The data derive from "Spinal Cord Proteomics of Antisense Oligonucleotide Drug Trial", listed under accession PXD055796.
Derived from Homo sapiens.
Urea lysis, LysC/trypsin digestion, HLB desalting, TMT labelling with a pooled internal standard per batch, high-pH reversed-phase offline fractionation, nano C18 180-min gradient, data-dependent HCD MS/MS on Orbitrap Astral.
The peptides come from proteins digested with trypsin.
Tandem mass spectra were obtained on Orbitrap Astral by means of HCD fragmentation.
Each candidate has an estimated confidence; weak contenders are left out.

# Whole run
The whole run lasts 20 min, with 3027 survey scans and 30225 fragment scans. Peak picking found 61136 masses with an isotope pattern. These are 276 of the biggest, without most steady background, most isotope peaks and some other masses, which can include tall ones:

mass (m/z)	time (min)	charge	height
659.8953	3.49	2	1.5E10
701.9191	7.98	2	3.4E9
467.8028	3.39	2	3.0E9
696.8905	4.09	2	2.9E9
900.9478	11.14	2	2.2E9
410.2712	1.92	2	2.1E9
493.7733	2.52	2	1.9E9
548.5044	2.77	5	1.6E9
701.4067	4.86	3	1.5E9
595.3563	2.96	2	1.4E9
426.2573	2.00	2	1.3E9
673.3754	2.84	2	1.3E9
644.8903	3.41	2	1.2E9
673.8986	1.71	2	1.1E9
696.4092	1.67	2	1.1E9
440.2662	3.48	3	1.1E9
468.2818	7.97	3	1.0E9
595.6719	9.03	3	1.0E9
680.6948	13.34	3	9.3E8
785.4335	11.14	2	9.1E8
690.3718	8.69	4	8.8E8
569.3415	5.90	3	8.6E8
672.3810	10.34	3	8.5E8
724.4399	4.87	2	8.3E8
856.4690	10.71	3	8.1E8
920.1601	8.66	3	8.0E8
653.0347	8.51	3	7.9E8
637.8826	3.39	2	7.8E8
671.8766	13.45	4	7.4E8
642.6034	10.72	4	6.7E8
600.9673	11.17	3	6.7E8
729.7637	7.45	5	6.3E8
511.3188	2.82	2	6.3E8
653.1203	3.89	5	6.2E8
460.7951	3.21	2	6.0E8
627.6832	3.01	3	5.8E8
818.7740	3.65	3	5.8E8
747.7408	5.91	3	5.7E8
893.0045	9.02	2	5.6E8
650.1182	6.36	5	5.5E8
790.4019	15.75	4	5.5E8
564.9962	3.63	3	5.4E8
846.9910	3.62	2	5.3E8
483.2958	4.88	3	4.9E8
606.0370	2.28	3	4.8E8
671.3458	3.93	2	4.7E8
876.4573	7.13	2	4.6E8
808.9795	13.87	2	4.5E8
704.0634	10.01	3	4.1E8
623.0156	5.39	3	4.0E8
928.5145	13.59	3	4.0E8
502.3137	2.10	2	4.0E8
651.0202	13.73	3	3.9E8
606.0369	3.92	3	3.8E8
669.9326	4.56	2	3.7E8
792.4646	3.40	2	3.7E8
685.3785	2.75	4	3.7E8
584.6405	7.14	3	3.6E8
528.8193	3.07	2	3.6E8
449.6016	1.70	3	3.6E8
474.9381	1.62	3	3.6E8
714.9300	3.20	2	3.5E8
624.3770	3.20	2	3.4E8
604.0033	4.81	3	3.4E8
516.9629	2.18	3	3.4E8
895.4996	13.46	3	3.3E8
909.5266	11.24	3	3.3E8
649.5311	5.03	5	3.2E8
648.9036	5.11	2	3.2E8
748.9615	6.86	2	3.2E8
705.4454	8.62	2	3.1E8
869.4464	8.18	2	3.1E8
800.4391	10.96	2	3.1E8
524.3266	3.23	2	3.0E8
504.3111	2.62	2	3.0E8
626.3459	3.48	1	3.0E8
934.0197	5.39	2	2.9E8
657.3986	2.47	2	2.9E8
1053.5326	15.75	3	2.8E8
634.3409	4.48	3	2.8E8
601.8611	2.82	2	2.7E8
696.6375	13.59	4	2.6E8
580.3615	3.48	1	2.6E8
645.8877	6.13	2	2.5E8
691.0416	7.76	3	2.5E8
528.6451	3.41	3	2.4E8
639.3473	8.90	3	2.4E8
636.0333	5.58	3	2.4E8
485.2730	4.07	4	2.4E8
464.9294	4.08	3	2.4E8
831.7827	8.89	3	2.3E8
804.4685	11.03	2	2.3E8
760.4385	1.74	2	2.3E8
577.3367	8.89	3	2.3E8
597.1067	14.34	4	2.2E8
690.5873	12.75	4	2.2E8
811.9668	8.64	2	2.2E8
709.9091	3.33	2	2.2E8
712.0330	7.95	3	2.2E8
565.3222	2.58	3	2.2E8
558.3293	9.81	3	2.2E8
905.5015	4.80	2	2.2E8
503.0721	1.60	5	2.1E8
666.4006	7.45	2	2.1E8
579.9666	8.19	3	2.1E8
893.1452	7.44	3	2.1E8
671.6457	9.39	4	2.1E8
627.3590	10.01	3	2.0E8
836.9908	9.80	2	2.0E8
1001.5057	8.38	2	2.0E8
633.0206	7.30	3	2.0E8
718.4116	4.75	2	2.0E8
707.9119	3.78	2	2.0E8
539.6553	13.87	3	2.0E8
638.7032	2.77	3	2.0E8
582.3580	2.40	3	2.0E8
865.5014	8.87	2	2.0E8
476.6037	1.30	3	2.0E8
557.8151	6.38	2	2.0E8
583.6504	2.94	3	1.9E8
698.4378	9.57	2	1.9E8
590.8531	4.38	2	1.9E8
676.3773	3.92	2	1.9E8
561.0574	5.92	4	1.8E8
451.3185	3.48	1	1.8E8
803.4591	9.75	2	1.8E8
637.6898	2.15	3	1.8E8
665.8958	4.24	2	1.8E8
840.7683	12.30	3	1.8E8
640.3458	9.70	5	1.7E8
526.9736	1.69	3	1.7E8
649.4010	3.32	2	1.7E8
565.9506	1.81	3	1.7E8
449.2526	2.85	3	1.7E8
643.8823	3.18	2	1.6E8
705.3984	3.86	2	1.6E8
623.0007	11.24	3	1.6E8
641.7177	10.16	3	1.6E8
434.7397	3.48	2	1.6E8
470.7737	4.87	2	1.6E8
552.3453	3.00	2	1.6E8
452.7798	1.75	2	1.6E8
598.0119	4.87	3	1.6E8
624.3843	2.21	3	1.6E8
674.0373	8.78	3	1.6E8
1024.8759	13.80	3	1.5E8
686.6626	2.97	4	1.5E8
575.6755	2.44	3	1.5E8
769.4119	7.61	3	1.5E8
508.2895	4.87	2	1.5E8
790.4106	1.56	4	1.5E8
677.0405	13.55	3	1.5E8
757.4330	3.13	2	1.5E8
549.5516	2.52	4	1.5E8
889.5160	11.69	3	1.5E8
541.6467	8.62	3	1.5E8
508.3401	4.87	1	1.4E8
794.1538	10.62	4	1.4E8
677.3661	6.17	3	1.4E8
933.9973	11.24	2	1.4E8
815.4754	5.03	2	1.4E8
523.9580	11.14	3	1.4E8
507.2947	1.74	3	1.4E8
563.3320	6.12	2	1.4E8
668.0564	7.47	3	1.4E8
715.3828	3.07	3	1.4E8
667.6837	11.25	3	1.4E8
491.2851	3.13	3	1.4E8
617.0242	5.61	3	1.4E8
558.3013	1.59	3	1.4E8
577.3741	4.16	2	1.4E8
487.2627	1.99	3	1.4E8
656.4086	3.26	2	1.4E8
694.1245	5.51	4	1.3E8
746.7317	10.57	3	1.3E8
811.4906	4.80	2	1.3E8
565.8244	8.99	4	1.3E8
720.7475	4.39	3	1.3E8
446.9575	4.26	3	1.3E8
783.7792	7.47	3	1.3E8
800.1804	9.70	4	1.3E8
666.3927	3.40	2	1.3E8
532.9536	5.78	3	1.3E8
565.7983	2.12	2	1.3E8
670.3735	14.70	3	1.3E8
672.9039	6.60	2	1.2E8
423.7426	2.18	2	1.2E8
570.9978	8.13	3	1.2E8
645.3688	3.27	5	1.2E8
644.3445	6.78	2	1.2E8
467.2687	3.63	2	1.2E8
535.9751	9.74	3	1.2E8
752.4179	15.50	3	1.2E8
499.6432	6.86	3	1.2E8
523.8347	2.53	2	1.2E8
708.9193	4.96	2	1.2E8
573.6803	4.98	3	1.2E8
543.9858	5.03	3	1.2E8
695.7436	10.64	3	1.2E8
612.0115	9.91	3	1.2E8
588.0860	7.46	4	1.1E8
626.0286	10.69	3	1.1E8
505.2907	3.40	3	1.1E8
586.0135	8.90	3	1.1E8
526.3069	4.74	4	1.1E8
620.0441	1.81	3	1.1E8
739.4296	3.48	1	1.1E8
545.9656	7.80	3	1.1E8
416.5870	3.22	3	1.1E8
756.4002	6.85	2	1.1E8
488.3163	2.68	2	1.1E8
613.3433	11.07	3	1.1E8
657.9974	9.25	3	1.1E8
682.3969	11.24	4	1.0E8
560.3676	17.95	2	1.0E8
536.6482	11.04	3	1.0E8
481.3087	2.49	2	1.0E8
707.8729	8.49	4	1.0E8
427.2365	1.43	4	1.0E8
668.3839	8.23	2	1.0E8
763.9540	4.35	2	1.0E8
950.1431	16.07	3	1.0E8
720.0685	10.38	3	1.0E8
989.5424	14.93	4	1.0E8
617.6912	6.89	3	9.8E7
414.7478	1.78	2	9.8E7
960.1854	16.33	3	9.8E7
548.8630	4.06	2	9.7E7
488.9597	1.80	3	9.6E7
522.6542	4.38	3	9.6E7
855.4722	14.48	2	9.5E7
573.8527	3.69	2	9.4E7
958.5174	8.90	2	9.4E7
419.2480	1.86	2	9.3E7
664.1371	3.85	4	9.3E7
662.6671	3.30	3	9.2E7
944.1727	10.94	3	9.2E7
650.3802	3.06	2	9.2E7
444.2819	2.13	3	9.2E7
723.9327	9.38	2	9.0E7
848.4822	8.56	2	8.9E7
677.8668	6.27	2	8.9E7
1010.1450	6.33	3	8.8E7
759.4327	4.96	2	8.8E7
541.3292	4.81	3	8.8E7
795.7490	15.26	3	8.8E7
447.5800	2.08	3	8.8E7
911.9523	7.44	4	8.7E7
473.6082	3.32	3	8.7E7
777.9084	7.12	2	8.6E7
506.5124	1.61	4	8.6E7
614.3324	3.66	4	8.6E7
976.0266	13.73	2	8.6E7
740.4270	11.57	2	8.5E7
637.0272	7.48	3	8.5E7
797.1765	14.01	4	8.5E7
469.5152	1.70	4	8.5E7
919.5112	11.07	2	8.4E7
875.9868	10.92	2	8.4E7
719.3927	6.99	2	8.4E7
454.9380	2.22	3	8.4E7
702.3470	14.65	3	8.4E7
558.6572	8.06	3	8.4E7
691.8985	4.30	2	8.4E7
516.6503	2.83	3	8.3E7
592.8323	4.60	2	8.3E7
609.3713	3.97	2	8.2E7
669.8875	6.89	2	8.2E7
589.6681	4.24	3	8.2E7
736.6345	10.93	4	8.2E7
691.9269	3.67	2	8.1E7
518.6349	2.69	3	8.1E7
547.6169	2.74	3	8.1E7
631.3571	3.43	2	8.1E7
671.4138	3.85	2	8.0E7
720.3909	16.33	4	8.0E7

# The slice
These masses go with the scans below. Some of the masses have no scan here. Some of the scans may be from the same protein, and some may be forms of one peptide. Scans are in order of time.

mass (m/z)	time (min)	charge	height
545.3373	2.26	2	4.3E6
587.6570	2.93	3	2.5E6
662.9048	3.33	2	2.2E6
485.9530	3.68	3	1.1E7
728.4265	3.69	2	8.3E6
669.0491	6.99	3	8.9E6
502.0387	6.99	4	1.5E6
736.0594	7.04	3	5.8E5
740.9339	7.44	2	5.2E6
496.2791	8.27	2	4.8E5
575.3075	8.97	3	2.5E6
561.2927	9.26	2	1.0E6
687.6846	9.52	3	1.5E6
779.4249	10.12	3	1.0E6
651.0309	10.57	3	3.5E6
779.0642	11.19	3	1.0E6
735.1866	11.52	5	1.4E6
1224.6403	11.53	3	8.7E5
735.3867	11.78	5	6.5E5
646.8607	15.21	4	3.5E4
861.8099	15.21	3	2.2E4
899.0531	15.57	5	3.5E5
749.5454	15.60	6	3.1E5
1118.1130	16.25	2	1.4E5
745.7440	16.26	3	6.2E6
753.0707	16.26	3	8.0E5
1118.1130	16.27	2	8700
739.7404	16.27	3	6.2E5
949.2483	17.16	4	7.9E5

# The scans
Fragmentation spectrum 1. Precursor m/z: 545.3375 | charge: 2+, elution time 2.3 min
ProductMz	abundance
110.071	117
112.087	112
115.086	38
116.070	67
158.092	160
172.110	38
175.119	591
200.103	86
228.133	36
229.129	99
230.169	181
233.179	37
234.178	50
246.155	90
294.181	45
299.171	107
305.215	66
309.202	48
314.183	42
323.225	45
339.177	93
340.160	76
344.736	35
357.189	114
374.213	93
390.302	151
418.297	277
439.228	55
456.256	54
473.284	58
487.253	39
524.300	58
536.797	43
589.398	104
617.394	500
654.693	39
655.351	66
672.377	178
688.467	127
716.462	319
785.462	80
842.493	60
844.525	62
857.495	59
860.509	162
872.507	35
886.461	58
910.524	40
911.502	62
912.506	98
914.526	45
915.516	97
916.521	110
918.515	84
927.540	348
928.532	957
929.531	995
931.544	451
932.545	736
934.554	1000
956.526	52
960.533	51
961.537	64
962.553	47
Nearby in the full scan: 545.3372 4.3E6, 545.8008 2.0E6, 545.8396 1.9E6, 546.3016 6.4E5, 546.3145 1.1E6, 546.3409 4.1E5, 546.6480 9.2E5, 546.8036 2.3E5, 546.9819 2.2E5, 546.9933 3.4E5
Hits: {"[TMTpro]-LQAVQAR": 0.98}
From: E3 ubiquitin-protein ligase HUWE1 (HUWE1, Q7Z6Z7)
Peaks accounted for: imm. R-NH3 at 112.087, y1-NH3 at 158.092, y1 at 175.119, y2-NH3 at 229.129, y2 at 246.155, internal QAV at 299.171, tag ion at 305.215, y3-NH3 at 357.189, y3 at 374.213, a1 at 390.302, b1 at 418.297, y4-NH3 at 456.256, y4 at 473.284, a3 at 589.398, b3 at 617.394, y6-NH3 at 655.351, y6 at 672.377, a4 at 688.467, b4 at 716.462, b5 at 844.525

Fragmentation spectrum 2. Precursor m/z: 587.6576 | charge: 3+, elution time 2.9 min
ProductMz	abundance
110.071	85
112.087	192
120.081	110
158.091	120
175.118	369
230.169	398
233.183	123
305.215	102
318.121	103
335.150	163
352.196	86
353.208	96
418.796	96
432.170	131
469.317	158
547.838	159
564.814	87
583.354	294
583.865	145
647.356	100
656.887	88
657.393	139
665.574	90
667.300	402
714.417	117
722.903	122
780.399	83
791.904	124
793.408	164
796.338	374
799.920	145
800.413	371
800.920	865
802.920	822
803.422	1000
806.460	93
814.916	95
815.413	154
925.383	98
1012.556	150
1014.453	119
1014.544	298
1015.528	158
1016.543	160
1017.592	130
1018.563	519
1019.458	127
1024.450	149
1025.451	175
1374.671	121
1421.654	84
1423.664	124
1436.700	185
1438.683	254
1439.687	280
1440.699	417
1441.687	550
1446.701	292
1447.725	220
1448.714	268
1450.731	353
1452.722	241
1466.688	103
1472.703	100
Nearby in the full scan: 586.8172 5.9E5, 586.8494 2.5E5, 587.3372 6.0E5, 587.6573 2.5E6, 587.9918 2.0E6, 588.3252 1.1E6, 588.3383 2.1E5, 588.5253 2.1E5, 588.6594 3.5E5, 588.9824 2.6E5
Hits: {"[TMTpro]-K[TMTpro]VEEAFNC[Carbamidomethyl]R": 0.99}
From: Thimet oligopeptidase (THOP1, P52888)
Peaks accounted for: imm. R-NH3 at 112.087, imm. F at 120.081, y1-NH3 at 158.091, y1 at 175.118, tag ion at 305.215, y2-NH3 at 318.121, y2 at 335.150, b2++ at 418.796, y3-NH3 at 432.170, b4++ at 547.838, b5++ at 583.354, b6++ at 656.887, b6++ 13C at 657.393, y5 at 667.300, y6 at 796.338, y7 at 925.383, y8 at 1024.450, y8 13C at 1025.451

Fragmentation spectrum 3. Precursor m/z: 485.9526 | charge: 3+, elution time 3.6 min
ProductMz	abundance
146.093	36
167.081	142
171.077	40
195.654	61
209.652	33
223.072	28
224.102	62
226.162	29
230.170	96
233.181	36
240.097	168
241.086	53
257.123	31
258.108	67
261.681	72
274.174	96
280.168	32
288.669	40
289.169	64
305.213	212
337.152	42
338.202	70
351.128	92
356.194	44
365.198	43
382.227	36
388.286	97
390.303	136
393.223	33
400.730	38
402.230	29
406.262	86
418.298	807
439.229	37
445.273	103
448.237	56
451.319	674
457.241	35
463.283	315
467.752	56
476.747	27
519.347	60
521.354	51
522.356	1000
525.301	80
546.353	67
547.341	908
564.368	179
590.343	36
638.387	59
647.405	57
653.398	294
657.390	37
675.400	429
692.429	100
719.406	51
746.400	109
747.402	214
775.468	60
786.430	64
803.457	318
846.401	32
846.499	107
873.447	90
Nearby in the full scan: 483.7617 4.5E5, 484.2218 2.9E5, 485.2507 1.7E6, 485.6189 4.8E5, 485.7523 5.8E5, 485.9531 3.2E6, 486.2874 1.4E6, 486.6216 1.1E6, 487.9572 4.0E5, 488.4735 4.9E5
Hits: {"[TMTpro]-LEQQMAK[TMTpro]": 0.99}
From: Coronin-1C (CORO1C, Q9ULV4)
Peaks accounted for: y1++ at 226.162, internal EQ-H2O at 240.097, internal QQ at 257.123, internal EQ at 258.108, y2++ at 261.681, tag ion at 305.213, a1 at 390.303, b1 at 418.298, y1 at 451.319, a2 at 519.347, y2 at 522.356, b2 at 547.341, a3 at 647.405, y3 at 653.398, b3-H2O at 657.390, b3 at 675.400, b4-NH3 at 786.430, b4 at 803.457

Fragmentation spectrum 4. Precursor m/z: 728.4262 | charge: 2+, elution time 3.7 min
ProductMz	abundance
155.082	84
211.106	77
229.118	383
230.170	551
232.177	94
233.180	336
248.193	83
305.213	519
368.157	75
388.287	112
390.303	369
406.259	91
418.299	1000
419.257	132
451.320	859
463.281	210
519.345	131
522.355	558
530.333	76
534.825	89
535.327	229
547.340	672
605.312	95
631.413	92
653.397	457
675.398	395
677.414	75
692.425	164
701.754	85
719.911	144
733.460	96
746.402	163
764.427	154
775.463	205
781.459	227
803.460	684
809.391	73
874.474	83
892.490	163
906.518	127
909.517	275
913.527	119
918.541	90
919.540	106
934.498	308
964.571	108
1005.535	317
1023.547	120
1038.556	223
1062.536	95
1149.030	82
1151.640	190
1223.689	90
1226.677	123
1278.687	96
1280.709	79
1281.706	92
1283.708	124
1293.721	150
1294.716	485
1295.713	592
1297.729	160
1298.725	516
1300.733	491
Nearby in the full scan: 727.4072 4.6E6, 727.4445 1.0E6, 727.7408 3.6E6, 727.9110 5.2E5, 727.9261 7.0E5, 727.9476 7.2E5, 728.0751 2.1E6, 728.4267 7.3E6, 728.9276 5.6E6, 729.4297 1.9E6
The same neutral mass as scan 3, in a different charge state and at about the same time. The peaks in common include that scan's b1, b2, b3, b4, y1, y2 and y3.
Hits: {"[TMTpro]-LEQQMAK[TMTpro]": 0.99}
From: Coronin-1C (CORO1C, Q9ULV4)
Peaks accounted for: tag ion at 305.213, a1 at 390.303, b1 at 418.299, y1 at 451.320, a2 at 519.345, y2 at 522.355, b2 at 547.340, y3 at 653.397, b3 at 675.398, parent-NH3++ at 719.911, y4-NH3 at 764.427, a4 at 775.463, y4 at 781.459, b4 at 803.460, y5-NH3 at 892.490, y5 at 909.517, b5 at 934.498, b6 at 1005.535, y6 at 1038.556

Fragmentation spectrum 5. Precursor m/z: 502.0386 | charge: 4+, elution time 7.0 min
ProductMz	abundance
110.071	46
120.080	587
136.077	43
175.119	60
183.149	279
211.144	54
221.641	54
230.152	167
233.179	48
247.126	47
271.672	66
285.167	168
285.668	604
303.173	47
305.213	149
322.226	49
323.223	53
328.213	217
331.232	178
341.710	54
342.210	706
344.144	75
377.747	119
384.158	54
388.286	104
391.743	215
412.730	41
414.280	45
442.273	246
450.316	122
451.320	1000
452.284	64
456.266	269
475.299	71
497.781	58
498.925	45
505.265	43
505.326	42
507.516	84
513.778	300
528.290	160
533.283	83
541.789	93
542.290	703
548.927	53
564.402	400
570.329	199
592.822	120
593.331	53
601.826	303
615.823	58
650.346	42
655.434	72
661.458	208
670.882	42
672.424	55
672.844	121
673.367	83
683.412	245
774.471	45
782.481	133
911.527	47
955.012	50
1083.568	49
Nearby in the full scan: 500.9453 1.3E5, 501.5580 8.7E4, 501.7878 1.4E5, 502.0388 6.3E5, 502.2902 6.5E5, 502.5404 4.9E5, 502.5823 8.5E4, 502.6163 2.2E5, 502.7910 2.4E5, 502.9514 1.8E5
Hits: {"[TMTpro]-HQLVEDGFNPLK[TMTpro]": 0.99}
From: Long-chain fatty acid transport protein 6 (SLC27A6, Q9Y2P4)
Peaks accounted for: imm. H at 110.071, imm. F at 120.080, internal PL-CO at 183.149, internal PL at 211.144, b1++ at 221.641, b2++ at 285.668, tag ion at 305.213, y3++ at 331.232, b3++ at 342.210, internal VED at 344.144, b4++ at 391.743, a1 at 414.280, b1 at 442.273, y1 at 451.320, b5++ at 456.266, parent-NH3++++ at 497.781, b6-NH3++ at 505.265, b6++ at 513.778, b7-H2O++ at 533.283, b7++ at 542.290, y2 at 564.402, b2 at 570.329, b8++ at 615.823, y3 at 661.458, b9++ at 672.844, b3 at 683.412, b4 at 782.481, b5 at 911.527, b7 at 1083.568

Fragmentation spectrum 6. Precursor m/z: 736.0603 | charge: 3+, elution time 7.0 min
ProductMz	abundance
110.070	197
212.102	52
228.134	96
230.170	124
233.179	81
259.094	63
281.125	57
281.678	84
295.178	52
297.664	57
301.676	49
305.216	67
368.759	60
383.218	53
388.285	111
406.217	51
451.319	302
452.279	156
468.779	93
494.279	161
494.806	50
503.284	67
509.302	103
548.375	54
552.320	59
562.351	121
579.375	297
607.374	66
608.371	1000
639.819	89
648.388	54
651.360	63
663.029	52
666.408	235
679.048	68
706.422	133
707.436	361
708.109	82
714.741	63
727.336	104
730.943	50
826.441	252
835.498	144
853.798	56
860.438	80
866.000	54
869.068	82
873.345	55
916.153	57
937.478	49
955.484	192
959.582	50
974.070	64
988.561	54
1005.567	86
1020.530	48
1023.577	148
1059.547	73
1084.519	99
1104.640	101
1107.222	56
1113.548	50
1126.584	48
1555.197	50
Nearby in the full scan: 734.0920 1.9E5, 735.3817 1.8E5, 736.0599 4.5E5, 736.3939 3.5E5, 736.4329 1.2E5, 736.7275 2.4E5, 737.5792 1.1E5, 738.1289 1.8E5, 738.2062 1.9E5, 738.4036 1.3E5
Hits: {"[TMTpro]-FGVVQTSVEEC[Carbamidomethyl]SQK[TMTpro]": 0.99}
From: H(+)/Cl(-) exchange transporter 6 (CLCN6, P51797)
Peaks accounted for: internal VQ at 228.134, y2-NH3++ at 281.678, tag ion at 305.216, y1 at 451.319, b1 at 452.279, b2 at 509.302, y2-NH3 at 562.351, y2 at 579.375, b3 at 608.371, y3 at 666.408, b4 at 707.436, y4 at 826.441, b5 at 835.498, y5-H2O at 937.478, y5 at 955.484, b7-H2O at 1005.567, b7 at 1023.577, y6 at 1084.519, b8-H2O at 1104.640

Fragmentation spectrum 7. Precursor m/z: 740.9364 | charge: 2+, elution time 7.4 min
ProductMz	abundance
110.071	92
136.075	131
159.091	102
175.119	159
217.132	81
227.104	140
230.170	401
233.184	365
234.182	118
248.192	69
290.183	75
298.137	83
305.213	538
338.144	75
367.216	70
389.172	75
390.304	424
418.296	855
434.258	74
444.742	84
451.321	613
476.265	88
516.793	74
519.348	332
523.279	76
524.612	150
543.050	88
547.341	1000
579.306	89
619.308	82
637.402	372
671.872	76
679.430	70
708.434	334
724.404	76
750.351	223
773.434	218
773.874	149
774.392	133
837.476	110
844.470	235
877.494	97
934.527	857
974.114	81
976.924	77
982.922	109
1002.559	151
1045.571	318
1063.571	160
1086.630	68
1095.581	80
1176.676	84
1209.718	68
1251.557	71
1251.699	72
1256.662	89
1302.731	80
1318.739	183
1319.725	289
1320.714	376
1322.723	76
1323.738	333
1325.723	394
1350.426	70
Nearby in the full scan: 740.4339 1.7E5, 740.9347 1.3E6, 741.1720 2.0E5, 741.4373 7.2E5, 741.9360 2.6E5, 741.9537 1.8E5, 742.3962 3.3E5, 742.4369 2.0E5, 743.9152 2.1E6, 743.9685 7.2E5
Hits: {"[TMTpro]-LEPEAWK[TMTpro]": 0.99}
From: Phosphatidylinositol transfer protein alpha isoform (PITPNA, Q00169) (or a close relative)
Peaks accounted for: imm. W at 159.091, internal EP at 227.104, internal PEA at 298.137, tag ion at 305.213, a1 at 390.304, b1 at 418.296, y1 at 451.321, a2 at 519.348, y6-H2O++ at 523.279, b2 at 547.341, y2 at 637.402, y3 at 708.434, b4 at 773.434, y4 at 837.476, b5 at 844.470, y5 at 934.527, y6 at 1063.571

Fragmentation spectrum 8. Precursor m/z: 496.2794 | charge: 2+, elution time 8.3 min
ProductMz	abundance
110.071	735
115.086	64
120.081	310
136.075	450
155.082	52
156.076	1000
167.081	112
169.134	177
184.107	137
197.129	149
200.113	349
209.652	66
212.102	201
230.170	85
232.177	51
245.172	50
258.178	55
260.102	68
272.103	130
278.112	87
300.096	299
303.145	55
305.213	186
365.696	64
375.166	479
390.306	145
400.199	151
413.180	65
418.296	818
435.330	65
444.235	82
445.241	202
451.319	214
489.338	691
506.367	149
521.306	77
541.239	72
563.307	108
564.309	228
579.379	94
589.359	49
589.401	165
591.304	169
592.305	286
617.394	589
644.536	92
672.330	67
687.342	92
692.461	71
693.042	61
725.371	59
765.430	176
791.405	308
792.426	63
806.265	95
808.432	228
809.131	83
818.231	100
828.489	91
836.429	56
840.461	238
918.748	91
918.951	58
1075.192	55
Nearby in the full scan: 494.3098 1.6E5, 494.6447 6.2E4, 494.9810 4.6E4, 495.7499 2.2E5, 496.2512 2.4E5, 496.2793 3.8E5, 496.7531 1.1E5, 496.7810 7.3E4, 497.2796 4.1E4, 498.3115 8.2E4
Hits: unassigned

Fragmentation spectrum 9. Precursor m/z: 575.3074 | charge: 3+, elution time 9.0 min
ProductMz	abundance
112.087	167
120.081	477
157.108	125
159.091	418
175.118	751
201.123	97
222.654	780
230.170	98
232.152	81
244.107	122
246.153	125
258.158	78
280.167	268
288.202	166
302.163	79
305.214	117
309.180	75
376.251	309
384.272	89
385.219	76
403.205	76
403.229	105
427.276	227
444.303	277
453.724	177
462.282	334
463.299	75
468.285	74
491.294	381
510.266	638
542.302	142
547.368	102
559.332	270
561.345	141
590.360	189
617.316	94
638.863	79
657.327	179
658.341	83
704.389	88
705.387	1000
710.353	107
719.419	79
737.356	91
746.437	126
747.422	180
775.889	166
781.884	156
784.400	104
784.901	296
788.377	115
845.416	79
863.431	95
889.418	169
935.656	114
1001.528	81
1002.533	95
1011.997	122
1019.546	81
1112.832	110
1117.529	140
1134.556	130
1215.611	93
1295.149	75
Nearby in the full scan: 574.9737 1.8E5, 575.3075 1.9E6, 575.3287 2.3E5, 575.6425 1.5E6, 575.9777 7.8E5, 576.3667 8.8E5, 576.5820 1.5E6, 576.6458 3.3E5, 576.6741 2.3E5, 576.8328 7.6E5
Hits: {"[TMTpro]-WVDLTMDDIRR": 0.99}
From: Phosphatidylinositol transfer protein alpha isoform (PITPNA, Q00169)
Peaks accounted for: imm. R-NH3 at 112.087, y1-H2O at 157.108, imm. W at 159.091, y1 at 175.118, y3++ at 222.654, y4++ at 280.167, tag ion at 305.214, internal DIR at 385.219, y6++ at 403.205, y3-NH3 at 427.276, y3 at 444.303, y7++ at 453.724, a1 at 463.299, b1 at 491.294, y8++ at 510.266, y4-NH3 at 542.302, y4 at 559.332, b2 at 590.360, y10++ at 617.316, y5-NH3 at 657.327, b3 at 705.387, y6-NH3 at 788.377, y7-NH3 at 889.418, y8-H2O at 1001.528, y8-H2O 13C at 1002.533, y9-NH3 at 1117.529, y9 at 1134.556, y10-H2O at 1215.611

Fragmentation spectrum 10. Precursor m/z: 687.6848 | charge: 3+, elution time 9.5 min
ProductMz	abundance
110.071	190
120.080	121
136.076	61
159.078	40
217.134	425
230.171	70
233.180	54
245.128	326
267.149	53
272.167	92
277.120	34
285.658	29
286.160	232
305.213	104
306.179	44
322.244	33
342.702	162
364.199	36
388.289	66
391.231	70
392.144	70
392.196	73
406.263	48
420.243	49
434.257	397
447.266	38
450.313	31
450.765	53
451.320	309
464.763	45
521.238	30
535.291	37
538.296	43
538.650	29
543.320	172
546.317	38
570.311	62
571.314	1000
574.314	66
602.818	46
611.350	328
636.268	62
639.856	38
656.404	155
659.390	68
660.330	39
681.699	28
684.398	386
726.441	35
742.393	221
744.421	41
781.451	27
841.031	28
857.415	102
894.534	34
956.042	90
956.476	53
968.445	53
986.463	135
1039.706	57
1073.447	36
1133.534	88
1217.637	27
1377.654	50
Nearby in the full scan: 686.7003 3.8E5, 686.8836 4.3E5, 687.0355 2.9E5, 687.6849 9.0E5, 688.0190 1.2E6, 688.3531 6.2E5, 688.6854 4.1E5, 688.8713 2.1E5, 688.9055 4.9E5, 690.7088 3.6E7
Hits: {"[TMTpro]-EHIPFFEDMC[Carbamidomethyl]K[TMTpro]": 0.99}
From: Serine incorporator 5 (SERINC5, Q86VE9)
Peaks accounted for: imm. H at 110.071, imm. F at 120.080, internal PF-CO at 217.134, internal PF at 245.128, internal FE at 277.120, b2++ at 286.160, tag ion at 305.213, y2++ at 306.179, b3++ at 342.702, b4++ at 391.231, internal FED at 392.144, internal PFF at 392.196, a1 at 406.263, b1 at 434.257, y1 at 451.320, b5++ at 464.763, internal PFFE at 521.238, b6++ at 538.296, a2 at 543.320, b2 at 571.314, b7++ at 602.818, y2 at 611.350, internal PFFED at 636.268, a3 at 656.404, b8++ at 660.330, b3 at 684.398, y3 at 742.393, b4 at 781.451, y4 at 857.415, y5-H2O at 968.445, y5 at 986.463, y6 at 1133.534, y8 at 1377.654

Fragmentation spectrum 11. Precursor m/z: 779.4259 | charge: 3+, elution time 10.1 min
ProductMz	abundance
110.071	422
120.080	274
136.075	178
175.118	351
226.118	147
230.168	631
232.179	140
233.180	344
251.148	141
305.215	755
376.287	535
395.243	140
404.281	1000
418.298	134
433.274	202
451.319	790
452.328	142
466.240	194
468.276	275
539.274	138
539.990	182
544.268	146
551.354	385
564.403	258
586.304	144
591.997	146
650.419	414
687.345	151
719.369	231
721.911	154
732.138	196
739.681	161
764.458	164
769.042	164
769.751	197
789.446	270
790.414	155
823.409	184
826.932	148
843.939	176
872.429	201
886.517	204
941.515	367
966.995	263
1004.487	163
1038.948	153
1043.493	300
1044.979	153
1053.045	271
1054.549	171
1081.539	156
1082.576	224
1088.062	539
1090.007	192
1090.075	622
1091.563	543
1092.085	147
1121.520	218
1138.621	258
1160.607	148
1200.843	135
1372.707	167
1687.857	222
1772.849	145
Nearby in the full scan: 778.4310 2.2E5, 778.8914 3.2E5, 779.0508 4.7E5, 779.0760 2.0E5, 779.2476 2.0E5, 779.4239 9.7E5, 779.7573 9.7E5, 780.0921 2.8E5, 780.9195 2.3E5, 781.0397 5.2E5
Hits: {"[TMTpro]-VFVGGLSPDTSEEQIK[TMTpro] plus a sodium ion in place of a proton (+21.982 Da), site not determined": 0.90}
From: Heterogeneous nuclear ribonucleoprotein D-like (HNRNPDL, O14979)
Peaks accounted for: imm. F at 120.080, tag ion at 305.215, a1 at 376.287, b1 at 404.281, y1 at 451.319, b2 at 551.354, y2 at 564.403, b3 at 650.419, b5 at 764.458, y13++ at 843.939, y15++ at 966.995, y7 at 1160.607, y9 at 1372.707, b14 at 1772.849

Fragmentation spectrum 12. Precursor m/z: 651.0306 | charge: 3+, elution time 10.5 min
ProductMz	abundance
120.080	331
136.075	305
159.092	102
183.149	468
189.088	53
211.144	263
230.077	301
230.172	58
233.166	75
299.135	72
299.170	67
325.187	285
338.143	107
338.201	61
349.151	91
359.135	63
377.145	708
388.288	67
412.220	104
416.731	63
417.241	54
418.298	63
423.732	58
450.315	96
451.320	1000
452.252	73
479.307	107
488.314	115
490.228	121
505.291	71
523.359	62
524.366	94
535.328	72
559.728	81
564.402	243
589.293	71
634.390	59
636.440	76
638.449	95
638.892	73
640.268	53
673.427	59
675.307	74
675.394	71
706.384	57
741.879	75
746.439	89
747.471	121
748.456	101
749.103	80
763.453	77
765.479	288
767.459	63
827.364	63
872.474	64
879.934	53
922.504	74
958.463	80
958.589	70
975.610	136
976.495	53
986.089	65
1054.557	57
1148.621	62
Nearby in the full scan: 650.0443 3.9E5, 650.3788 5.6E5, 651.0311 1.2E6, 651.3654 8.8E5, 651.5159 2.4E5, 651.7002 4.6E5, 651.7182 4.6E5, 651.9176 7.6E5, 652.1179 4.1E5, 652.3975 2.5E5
Hits: {"NDFIGQSTIPLNSLK[TMTpro]": 0.99}
From: 1-phosphatidylinositol 4,5-bisphosphate phosphodiesterase delta-1 (PLCD1, P51178)
Peaks accounted for: imm. F at 120.080, internal IP-CO at 183.149, internal ST at 189.088, internal IP at 211.144, b2 at 230.077, internal IGQ at 299.170, internal PLN at 325.187, a3 at 349.151, b3-H2O at 359.135, b3 at 377.145, internal PLNS at 412.220, y1 at 451.320, y6-H2O++ at 479.307, y6++ at 488.314, b4 at 490.228, y2 at 564.402, y9++ at 638.892, b6 at 675.307, y4-H2O at 747.471, y4-NH3 at 748.456, y4 at 765.479, b9-H2O at 958.463, y6-NH3 at 958.589, y6 at 975.610

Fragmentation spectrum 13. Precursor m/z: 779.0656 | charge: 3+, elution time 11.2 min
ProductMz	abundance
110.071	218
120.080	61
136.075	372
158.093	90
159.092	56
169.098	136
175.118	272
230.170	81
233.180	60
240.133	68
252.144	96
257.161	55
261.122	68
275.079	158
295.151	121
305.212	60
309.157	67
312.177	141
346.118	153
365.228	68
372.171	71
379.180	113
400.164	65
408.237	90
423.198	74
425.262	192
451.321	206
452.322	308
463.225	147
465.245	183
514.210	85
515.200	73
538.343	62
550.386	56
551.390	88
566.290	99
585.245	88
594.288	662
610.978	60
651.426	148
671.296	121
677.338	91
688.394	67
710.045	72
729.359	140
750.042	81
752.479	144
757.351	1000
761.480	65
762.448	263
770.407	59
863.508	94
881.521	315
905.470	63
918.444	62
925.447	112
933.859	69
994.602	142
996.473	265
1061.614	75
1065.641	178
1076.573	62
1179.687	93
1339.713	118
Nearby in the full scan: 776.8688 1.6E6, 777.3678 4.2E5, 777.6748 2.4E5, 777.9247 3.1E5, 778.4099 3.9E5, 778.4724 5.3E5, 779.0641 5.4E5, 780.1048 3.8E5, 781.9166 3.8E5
Hits: {"[TMTpro]-C[Carbamidomethyl]EYPAAC[Carbamidomethyl]NALETLLIHR": 0.99}
From: Delta-1-pyrroline-5-carboxylate synthase (ALDH18A1, P54886)
Peaks accounted for: imm. H at 110.071, imm. Y at 136.075, y1-NH3 at 158.093, internal PA at 169.098, y1 at 175.118, internal PAA at 240.133, internal YP at 261.122, internal C[Carbamidomethyl]N at 275.079, y2-NH3 at 295.151, tag ion at 305.212, y2 at 312.177, internal AC[Carbamidomethyl]N at 346.118, internal PAAC[Carbamidomethyl] at 400.164, y3-NH3 at 408.237, y3 at 425.262, b1 at 465.245, internal PAAC[Carbamidomethyl]N at 514.210, y4 at 538.343, a2 at 566.290, internal PAAC[Carbamidomethyl]NA at 585.245, b2 at 594.288, y5 at 651.426, a3 at 729.359, y6 at 752.479, b3 at 757.351, y7-H2O at 863.508, y7 at 881.521, b5 at 925.447, y8 at 994.602, b6 at 996.473, y9 at 1065.641, y10 at 1179.687, y11 at 1339.713

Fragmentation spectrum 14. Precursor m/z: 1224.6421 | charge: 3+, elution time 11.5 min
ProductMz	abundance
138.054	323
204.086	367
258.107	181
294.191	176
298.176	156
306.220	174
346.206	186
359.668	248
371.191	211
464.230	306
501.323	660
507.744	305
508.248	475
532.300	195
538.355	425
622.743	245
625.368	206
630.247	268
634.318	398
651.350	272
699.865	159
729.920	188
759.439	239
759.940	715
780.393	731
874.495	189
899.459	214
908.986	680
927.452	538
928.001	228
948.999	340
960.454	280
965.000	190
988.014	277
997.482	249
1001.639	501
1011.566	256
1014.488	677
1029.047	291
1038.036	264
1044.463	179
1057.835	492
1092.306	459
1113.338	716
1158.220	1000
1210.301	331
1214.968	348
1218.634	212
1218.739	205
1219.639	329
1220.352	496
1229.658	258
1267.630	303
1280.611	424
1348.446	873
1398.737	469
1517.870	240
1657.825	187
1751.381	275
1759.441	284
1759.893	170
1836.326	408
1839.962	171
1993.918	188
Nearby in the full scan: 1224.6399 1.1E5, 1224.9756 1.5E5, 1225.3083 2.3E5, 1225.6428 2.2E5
Hits: {"[TMTpro]-SQMEFSISALSIQEPSN[Deamidated]GTAASEPRPLSK[TMTpro]": 0.90}
From: Uncharacterized protein C1orf198 (C1orf198, Q9H425)
Peaks accounted for: internal PLS at 298.176, internal IQE at 371.191, y6++ at 501.323, y2 at 538.355, b3-NH3 at 634.318, b3 at 651.350, y12++ at 759.439, b4 at 780.393, a5 at 899.459, y15++ at 908.986, b5 at 927.452, y16-NH3++ at 965.000, b6-NH3 at 997.482, y6 at 1001.639, b6 at 1014.488, y17-NH3++ at 1029.047, parent-H2O+++ at 1218.634, y21++ at 1229.658, b9-H2O at 1267.630, b10 at 1398.737, y12 at 1517.870

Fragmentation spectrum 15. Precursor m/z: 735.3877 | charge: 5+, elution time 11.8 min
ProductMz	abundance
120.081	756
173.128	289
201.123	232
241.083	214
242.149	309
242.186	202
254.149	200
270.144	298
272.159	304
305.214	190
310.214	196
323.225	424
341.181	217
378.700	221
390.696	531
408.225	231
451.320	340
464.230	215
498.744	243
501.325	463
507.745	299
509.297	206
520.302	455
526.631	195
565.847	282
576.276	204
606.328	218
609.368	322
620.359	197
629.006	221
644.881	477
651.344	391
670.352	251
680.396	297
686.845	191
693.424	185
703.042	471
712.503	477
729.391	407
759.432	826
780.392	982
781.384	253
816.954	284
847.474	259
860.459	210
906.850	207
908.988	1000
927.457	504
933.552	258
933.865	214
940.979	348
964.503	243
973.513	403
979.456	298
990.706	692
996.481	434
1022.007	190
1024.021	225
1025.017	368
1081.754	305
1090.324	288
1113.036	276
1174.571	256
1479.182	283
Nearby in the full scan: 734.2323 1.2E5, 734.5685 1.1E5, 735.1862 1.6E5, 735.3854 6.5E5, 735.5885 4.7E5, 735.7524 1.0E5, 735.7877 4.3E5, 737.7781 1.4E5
Hits: {"[TMTpro]-SQMEFSISALSIQEPSN[Deamidated]GTAASEPRPLSK[TMTpro] with an M+1 precursor": 0.90}
From: Uncharacterized protein C1orf198 (C1orf198, Q9H425)
Peaks accounted for: imm. F at 120.081, internal SI-CO at 173.128, internal SI at 201.123, internal IQ at 242.149, internal ISA-H2O at 254.149, internal ISA at 272.159, tag ion at 305.214, y1 at 451.320, y6++ at 501.325, b2 at 520.302, y7++ at 565.847, y15+++ at 606.328, y8++ at 609.368, y9++ at 644.881, b3 at 651.344, y10++ at 680.396, y12++ at 759.432, b4 at 780.392, y13++ at 816.954, y14++ at 860.459, y15++ at 908.988, b5 at 927.457, y16-H2O++ at 964.503, y16++ at 973.513, b6-H2O at 996.481

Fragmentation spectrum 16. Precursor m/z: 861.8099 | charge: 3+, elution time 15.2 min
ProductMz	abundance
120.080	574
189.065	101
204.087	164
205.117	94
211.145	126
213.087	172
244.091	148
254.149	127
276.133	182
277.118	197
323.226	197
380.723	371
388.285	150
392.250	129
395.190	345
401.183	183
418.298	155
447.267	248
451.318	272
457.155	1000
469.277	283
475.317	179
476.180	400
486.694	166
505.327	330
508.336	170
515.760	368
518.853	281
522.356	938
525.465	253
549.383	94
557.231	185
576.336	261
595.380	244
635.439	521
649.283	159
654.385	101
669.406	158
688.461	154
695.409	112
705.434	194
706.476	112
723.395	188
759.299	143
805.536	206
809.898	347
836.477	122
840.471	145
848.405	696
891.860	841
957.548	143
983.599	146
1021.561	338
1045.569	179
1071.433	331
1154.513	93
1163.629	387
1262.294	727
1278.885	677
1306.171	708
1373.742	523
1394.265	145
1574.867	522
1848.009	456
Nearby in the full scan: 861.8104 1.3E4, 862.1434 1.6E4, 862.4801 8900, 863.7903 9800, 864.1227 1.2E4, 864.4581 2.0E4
Hits: {"[TMTpro]-SPSFPLEPDDEVFLAIAK[TMTpro]": 0.85}
From: TBC1 domain family member 7 (TBC1D7, Q9P0N9)
Peaks accounted for: imm. F at 120.080, b1 at 392.250, y1 at 451.318, y2-NH3 at 505.327, y2 at 522.356, b3 at 576.336, y3 at 635.439, y4-H2O at 688.461, y4 at 706.476, b4 at 723.395

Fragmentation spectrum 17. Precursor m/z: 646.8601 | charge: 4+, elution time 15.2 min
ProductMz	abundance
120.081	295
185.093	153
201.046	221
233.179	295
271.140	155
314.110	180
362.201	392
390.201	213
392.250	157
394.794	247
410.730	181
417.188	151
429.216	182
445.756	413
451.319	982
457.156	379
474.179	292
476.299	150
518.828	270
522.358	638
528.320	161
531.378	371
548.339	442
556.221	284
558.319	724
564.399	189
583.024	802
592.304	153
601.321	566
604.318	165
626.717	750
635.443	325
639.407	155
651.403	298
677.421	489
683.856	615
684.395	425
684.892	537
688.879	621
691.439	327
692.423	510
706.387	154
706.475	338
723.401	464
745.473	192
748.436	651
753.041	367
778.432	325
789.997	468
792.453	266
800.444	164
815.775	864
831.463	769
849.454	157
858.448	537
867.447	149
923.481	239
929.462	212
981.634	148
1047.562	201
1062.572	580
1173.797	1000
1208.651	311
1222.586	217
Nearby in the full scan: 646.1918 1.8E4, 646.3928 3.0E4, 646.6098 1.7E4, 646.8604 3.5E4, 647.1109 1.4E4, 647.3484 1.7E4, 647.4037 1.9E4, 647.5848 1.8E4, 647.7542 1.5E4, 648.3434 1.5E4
Hits: {"[TMTpro]-SPSFPLEPDDEVFLAIAK[TMTpro] with an M+1 precursor": 0.90}
From: TBC1 domain family member 7 (TBC1D7, Q9P0N9)
Peaks accounted for: imm. F at 120.081, b1 at 392.250, internal PSFP at 429.216, y1 at 451.319, internal EPDD at 457.156, y2 at 522.358, a3 at 548.339, b3-H2O at 558.319, y3 at 635.443, y4 at 706.475, b4 at 723.401, b7 at 1062.572

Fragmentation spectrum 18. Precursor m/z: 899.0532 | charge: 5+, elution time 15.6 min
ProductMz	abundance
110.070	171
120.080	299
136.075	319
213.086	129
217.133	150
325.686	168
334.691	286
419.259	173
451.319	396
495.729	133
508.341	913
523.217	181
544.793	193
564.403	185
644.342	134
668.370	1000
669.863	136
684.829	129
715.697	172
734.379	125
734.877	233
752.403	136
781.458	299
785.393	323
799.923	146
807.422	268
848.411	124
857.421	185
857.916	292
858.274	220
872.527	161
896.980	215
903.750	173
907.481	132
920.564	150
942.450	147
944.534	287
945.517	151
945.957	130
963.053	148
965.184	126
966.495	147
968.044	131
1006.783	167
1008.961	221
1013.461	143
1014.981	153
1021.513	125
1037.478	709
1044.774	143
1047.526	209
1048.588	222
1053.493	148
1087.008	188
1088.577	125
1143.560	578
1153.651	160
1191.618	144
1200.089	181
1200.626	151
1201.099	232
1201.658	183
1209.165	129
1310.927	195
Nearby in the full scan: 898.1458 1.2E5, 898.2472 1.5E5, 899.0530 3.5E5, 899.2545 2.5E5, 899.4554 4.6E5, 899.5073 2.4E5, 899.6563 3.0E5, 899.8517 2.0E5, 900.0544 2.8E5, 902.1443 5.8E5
Hits: {"[TMTpro]-NMQEPIALHEMDTSN[Deamidated]GVLLPFYDPDTSIIYLC[Carbamidomethyl]GK[TMTpro]": 0.80}
From: Coronin-1C (CORO1C, Q9ULV4), if the peptide is right
Peaks accounted for: imm. H at 110.070, imm. F at 120.080, imm. Y at 136.075, internal DP at 213.086, y3++ at 334.691, b1 at 419.259, y1 at 451.319, y2 at 508.341, internal PFYD at 523.217, y3 at 668.370, b9++ at 669.863, b10++ at 734.379, y4 at 781.458, b12-H2O++ at 848.411, b12++ at 857.421, b12++ 13C at 857.916, b14-H2O++ at 942.450, y5 at 944.534, b15++ at 1008.961, b16++ at 1037.478, b17++ at 1087.008, b7 at 1088.577, b18++ at 1143.560, y7-NH3 at 1153.651, b19++ at 1200.089, y18-H2O++ at 1200.626, b8 at 1201.658

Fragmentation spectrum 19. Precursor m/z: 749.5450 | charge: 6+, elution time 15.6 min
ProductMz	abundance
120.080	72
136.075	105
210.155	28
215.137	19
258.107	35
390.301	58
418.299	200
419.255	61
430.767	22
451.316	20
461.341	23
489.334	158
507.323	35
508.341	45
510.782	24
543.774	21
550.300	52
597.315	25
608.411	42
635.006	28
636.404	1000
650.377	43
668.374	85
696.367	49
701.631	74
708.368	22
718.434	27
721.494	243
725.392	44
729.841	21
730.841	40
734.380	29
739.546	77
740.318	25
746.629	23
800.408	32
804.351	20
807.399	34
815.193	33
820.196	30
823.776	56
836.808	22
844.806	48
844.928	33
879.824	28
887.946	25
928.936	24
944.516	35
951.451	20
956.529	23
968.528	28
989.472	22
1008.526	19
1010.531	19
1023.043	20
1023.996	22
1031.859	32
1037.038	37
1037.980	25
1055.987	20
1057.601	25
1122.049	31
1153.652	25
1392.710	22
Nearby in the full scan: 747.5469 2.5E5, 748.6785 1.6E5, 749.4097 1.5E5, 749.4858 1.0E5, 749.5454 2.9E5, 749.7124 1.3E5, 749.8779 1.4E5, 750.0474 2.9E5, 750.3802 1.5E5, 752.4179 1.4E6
Hits: {"[TMTpro]-NMQEPIALHEMDTSN[Deamidated]GVLLPFYDPDTSIIYLC[Carbamidomethyl]GK[TMTpro] with an M+1 precursor": 0.90}
From: Coronin-1C (CORO1C, Q9ULV4)
Peaks accounted for: imm. F at 120.080, imm. Y at 136.075, b1 at 419.255, y1 at 451.316, y2 at 508.341, b2 at 550.300, y3 at 668.374, b10++ at 734.380, b4 at 807.399, y5 at 944.516, b14++ at 951.451, y6 at 1057.601, y7-NH3 at 1153.652

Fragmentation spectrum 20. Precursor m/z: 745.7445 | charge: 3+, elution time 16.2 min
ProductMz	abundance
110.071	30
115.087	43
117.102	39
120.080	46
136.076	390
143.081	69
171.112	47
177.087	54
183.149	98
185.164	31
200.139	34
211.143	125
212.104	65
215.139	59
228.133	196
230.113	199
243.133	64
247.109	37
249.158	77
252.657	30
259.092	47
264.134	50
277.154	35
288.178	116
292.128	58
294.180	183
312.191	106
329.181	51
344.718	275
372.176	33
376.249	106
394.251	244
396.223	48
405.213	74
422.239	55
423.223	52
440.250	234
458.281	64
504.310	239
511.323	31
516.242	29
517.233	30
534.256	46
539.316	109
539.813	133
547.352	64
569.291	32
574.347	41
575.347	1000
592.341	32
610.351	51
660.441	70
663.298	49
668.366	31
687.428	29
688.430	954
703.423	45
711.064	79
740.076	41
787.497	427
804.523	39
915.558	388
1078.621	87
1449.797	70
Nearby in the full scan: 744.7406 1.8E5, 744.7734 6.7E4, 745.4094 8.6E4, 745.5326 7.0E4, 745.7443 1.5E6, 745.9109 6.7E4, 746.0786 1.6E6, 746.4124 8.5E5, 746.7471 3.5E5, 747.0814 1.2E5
Hits: {"[TMTpro]-AQALVQYLEEPLTQVAAS": 0.99}
From: Ragulator complex protein LAMTOR2 (LAMTOR2, Q9Y2Q5)
Peaks accounted for: internal AA-CO at 115.087, imm. Y at 136.076, internal AA at 143.081, internal VA at 171.112, y2 at 177.087, internal PL-CO at 183.149, internal VQ-CO at 200.139, internal PL at 211.143, internal LT at 215.139, internal VQ at 228.133, y3-H2O at 230.113, internal LE at 243.133, internal YL-CO at 249.158, internal EE at 259.092, internal QY-CO at 264.134, internal YL at 277.154, internal QY at 292.128, internal PLT-H2O at 294.180, internal PLT at 312.191, y4-H2O at 329.181, internal LEE at 372.176, b1 at 376.249, internal QYL at 405.213, internal PLTQ at 440.250, b2 at 504.310, internal QYLE at 534.256, internal PLTQV at 539.316, a3 at 547.352, b3 at 575.347, internal PLTQVA at 610.351, b4 at 688.430, parent-NH3+++ at 740.076, b5 at 787.497, b6 at 915.558, b7 at 1078.621, b10 at 1449.797

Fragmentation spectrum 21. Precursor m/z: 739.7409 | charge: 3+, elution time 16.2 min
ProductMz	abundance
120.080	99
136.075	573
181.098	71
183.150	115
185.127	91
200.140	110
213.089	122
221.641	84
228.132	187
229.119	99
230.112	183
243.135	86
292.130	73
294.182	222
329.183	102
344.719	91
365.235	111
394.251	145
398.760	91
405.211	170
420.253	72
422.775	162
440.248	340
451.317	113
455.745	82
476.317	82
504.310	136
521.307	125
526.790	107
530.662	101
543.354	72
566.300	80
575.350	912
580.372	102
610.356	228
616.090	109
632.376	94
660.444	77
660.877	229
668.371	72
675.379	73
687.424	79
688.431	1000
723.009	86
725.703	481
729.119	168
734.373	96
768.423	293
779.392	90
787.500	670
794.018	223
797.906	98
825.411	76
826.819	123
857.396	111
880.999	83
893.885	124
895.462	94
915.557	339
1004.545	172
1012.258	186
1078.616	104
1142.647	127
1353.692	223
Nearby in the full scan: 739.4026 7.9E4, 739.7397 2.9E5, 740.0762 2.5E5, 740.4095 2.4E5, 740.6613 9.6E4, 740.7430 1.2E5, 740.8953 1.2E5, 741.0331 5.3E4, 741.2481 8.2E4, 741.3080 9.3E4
Compared with scan 20, this peptide measures about 18.01 Da lighter. The peaks in common include that scan's b2, b3, b4, b5, b6 and b7.
Hits: {"[TMTpro]-AQALVQYLEEPLTQVAAS[Dehydrated]": 0.85}
From: Ragulator complex protein LAMTOR2 (LAMTOR2, Q9Y2Q5)
Peaks accounted for: imm. Y at 136.075, y3 at 230.112, y4 at 329.183, internal QYL at 405.211, internal PLTQ at 440.248, a2 at 476.317, b2 at 504.310, b3 at 575.350, internal PLTQVA at 610.356, b4 at 688.431, y8 at 768.423, b5 at 787.500, b6 at 915.557, b7 at 1078.616

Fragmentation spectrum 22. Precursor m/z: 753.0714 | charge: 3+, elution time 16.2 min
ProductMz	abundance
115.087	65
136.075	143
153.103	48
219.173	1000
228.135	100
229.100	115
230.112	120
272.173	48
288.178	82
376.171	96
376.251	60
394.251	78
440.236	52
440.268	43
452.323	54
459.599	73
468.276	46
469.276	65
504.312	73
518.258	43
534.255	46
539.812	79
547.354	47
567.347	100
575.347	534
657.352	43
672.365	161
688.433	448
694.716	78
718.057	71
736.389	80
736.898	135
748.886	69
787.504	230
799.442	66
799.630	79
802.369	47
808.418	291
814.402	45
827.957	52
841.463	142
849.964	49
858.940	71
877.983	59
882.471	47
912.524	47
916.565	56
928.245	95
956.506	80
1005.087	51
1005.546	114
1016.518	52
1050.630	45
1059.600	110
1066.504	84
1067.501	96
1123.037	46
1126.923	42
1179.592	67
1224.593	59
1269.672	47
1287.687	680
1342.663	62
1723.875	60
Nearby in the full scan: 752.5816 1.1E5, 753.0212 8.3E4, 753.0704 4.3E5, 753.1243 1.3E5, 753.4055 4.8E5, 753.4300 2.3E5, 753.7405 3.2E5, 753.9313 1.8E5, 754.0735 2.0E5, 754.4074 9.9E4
Hits: {"[TMTpro]-AQALVQYLEEPLTQVAAS and a sodium ion in place of a proton (+21.982 Da), position not fixed by the fragments": 0.40}
From: Ragulator complex protein LAMTOR2 (LAMTOR2, Q9Y2Q5), if the peptide is right
Peaks accounted for: imm. Y at 136.075, y3-H2O at 230.112, b1 at 376.251, b2 at 504.312, internal QYLE at 534.255, a3 at 547.354, b3 at 575.347, y7-NH3 at 672.365, b4 at 688.433, b5 at 787.504, y10 at 1066.504, y10 13C at 1067.501, y11 at 1179.592, y12 at 1342.663

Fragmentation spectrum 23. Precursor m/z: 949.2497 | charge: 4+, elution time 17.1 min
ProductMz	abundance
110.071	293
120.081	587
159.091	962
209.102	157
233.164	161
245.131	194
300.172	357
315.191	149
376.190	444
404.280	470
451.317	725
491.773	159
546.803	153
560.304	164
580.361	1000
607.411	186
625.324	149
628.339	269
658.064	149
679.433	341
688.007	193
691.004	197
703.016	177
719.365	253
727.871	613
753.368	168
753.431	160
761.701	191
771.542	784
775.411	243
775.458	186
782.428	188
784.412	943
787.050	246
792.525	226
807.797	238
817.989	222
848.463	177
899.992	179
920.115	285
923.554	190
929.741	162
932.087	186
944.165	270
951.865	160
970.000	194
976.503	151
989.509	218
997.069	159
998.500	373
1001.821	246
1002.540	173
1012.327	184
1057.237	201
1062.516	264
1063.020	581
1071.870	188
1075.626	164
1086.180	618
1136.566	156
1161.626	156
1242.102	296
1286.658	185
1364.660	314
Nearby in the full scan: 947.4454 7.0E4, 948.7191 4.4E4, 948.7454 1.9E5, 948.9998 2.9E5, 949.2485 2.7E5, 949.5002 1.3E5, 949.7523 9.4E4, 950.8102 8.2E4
Hits: {"[TMTpro]-VPVSEGLEHSDLPDGTGEFLDAWLMLVEK[TMTpro] with an M+2 precursor": 0.90}
From: E3 ubiquitin-protein ligase HUWE1 (HUWE1, Q7Z6Z7)
Peaks accounted for: imm. H at 110.071, imm. F at 120.081, imm. W at 159.091, b1 at 404.280, y1 at 451.317, y2 at 580.361, y3 at 679.433, b11++ at 727.871, b12-H2O++ at 775.411, b12++ at 784.412, y4 at 792.525, y5 at 923.554, y14-NH3++ at 970.000, y15-NH3++ at 998.500, b18++ at 1062.516, b18++ 13C at 1063.020

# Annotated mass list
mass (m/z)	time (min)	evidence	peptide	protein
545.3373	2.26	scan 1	[TMTpro]-LQAVQAR	HUWE1
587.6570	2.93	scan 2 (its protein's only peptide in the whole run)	[TMTpro]-K[TMTpro]VEEAFNC[Carbamidomethyl]R	THOP1 (rests on one peptide)
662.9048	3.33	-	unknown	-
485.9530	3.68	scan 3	[TMTpro]-LEQQMAK[TMTpro]	CORO1C
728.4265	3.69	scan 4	[TMTpro]-LEQQMAK[TMTpro]	CORO1C
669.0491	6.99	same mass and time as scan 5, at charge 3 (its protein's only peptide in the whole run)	[TMTpro]-HQLVEDGFNPLK[TMTpro]	SLC27A6 (rests on one peptide)
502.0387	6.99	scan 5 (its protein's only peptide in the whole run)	[TMTpro]-HQLVEDGFNPLK[TMTpro]	SLC27A6 (rests on one peptide)
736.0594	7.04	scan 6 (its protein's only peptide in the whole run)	[TMTpro]-FGVVQTSVEEC[Carbamidomethyl]SQK[TMTpro]	CLCN6 (rests on one peptide)
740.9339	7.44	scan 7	[TMTpro]-LEPEAWK[TMTpro]	PITPNA (or a close relative)
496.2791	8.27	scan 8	unknown	-
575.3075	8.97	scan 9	[TMTpro]-WVDLTMDDIRR	PITPNA
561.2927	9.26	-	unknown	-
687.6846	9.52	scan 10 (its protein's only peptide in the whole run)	[TMTpro]-EHIPFFEDMC[Carbamidomethyl]K[TMTpro]	SERINC5 (rests on one peptide)
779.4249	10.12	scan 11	[TMTpro]-VFVGGLSPDTSEEQIK[TMTpro] with a sodium ion in place of a proton (+21.982 Da) (unlocalised)	HNRNPDL
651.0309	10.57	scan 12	NDFIGQSTIPLNSLK[TMTpro]	PLCD1
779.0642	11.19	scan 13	[TMTpro]-C[Carbamidomethyl]EYPAAC[Carbamidomethyl]NALETLLIHR	ALDH18A1
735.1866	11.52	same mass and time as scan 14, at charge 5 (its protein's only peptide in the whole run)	[TMTpro]-SQMEFSISALSIQEPSN[Deamidated]GTAASEPRPLSK[TMTpro]	C1orf198 (rests on one peptide)
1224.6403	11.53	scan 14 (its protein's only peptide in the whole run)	[TMTpro]-SQMEFSISALSIQEPSN[Deamidated]GTAASEPRPLSK[TMTpro]	C1orf198 (rests on one peptide)
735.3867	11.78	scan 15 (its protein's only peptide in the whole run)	[TMTpro]-SQMEFSISALSIQEPSN[Deamidated]GTAASEPRPLSK[TMTpro] with an M+1 precursor	C1orf198 (rests on one peptide)
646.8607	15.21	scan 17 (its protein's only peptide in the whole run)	[TMTpro]-SPSFPLEPDDEVFLAIAK[TMTpro] with an M+1 precursor	TBC1D7 (rests on one peptide)
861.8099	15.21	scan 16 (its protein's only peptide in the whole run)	[TMTpro]-SPSFPLEPDDEVFLAIAK[TMTpro]	TBC1D7 (rests on one peptide)
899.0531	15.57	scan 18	[TMTpro]-NMQEPIALHEMDTSN[Deamidated]GVLLPFYDPDTSIIYLC[Carbamidomethyl]GK[TMTpro] (uncertain)	CORO1C, if the peptide is right
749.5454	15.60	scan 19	[TMTpro]-NMQEPIALHEMDTSN[Deamidated]GVLLPFYDPDTSIIYLC[Carbamidomethyl]GK[TMTpro] with an M+1 precursor	CORO1C
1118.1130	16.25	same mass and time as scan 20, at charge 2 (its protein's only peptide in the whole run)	[TMTpro]-AQALVQYLEEPLTQVAAS	LAMTOR2 (rests on one peptide)
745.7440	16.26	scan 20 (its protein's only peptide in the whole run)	[TMTpro]-AQALVQYLEEPLTQVAAS	LAMTOR2 (rests on one peptide)
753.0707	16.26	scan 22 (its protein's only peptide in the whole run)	[TMTpro]-AQALVQYLEEPLTQVAAS plus a sodium ion in place of a proton (+21.982 Da), site not determined (only a guess)	LAMTOR2, if the peptide is right (rests on one peptide)
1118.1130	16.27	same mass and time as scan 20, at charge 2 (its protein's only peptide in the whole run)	[TMTpro]-AQALVQYLEEPLTQVAAS	LAMTOR2 (rests on one peptide)
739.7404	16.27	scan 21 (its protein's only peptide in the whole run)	[TMTpro]-AQALVQYLEEPLTQVAAS[Dehydrated]	LAMTOR2 (rests on one peptide)
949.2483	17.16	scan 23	[TMTpro]-VPVSEGLEHSDLPDGTGEFLDAWLMLVEK[TMTpro] with an M+2 precursor	HUWE1

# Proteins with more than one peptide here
- Scans 1 and 23: 2 peptides of E3 ubiquitin-protein ligase HUWE1 (HUWE1, Q7Z6Z7). These scans cover residues 274-280 and 1180-1208 of its 4374 residues.
- Scans 3, 4 and 19: 2 peptides of Coronin-1C (CORO1C, Q9ULV4). These scans cover residues 252-285 and 465-471 of its 474 residues. Scan 18 may belong here too.
- Scans 7 and 9: 2 peptides of Phosphatidylinositol transfer protein alpha isoform (PITPNA, Q00169). These scans cover residues 128-134 and 235-245 of its 270 residues. 1 of the peptides could also come from a close relative.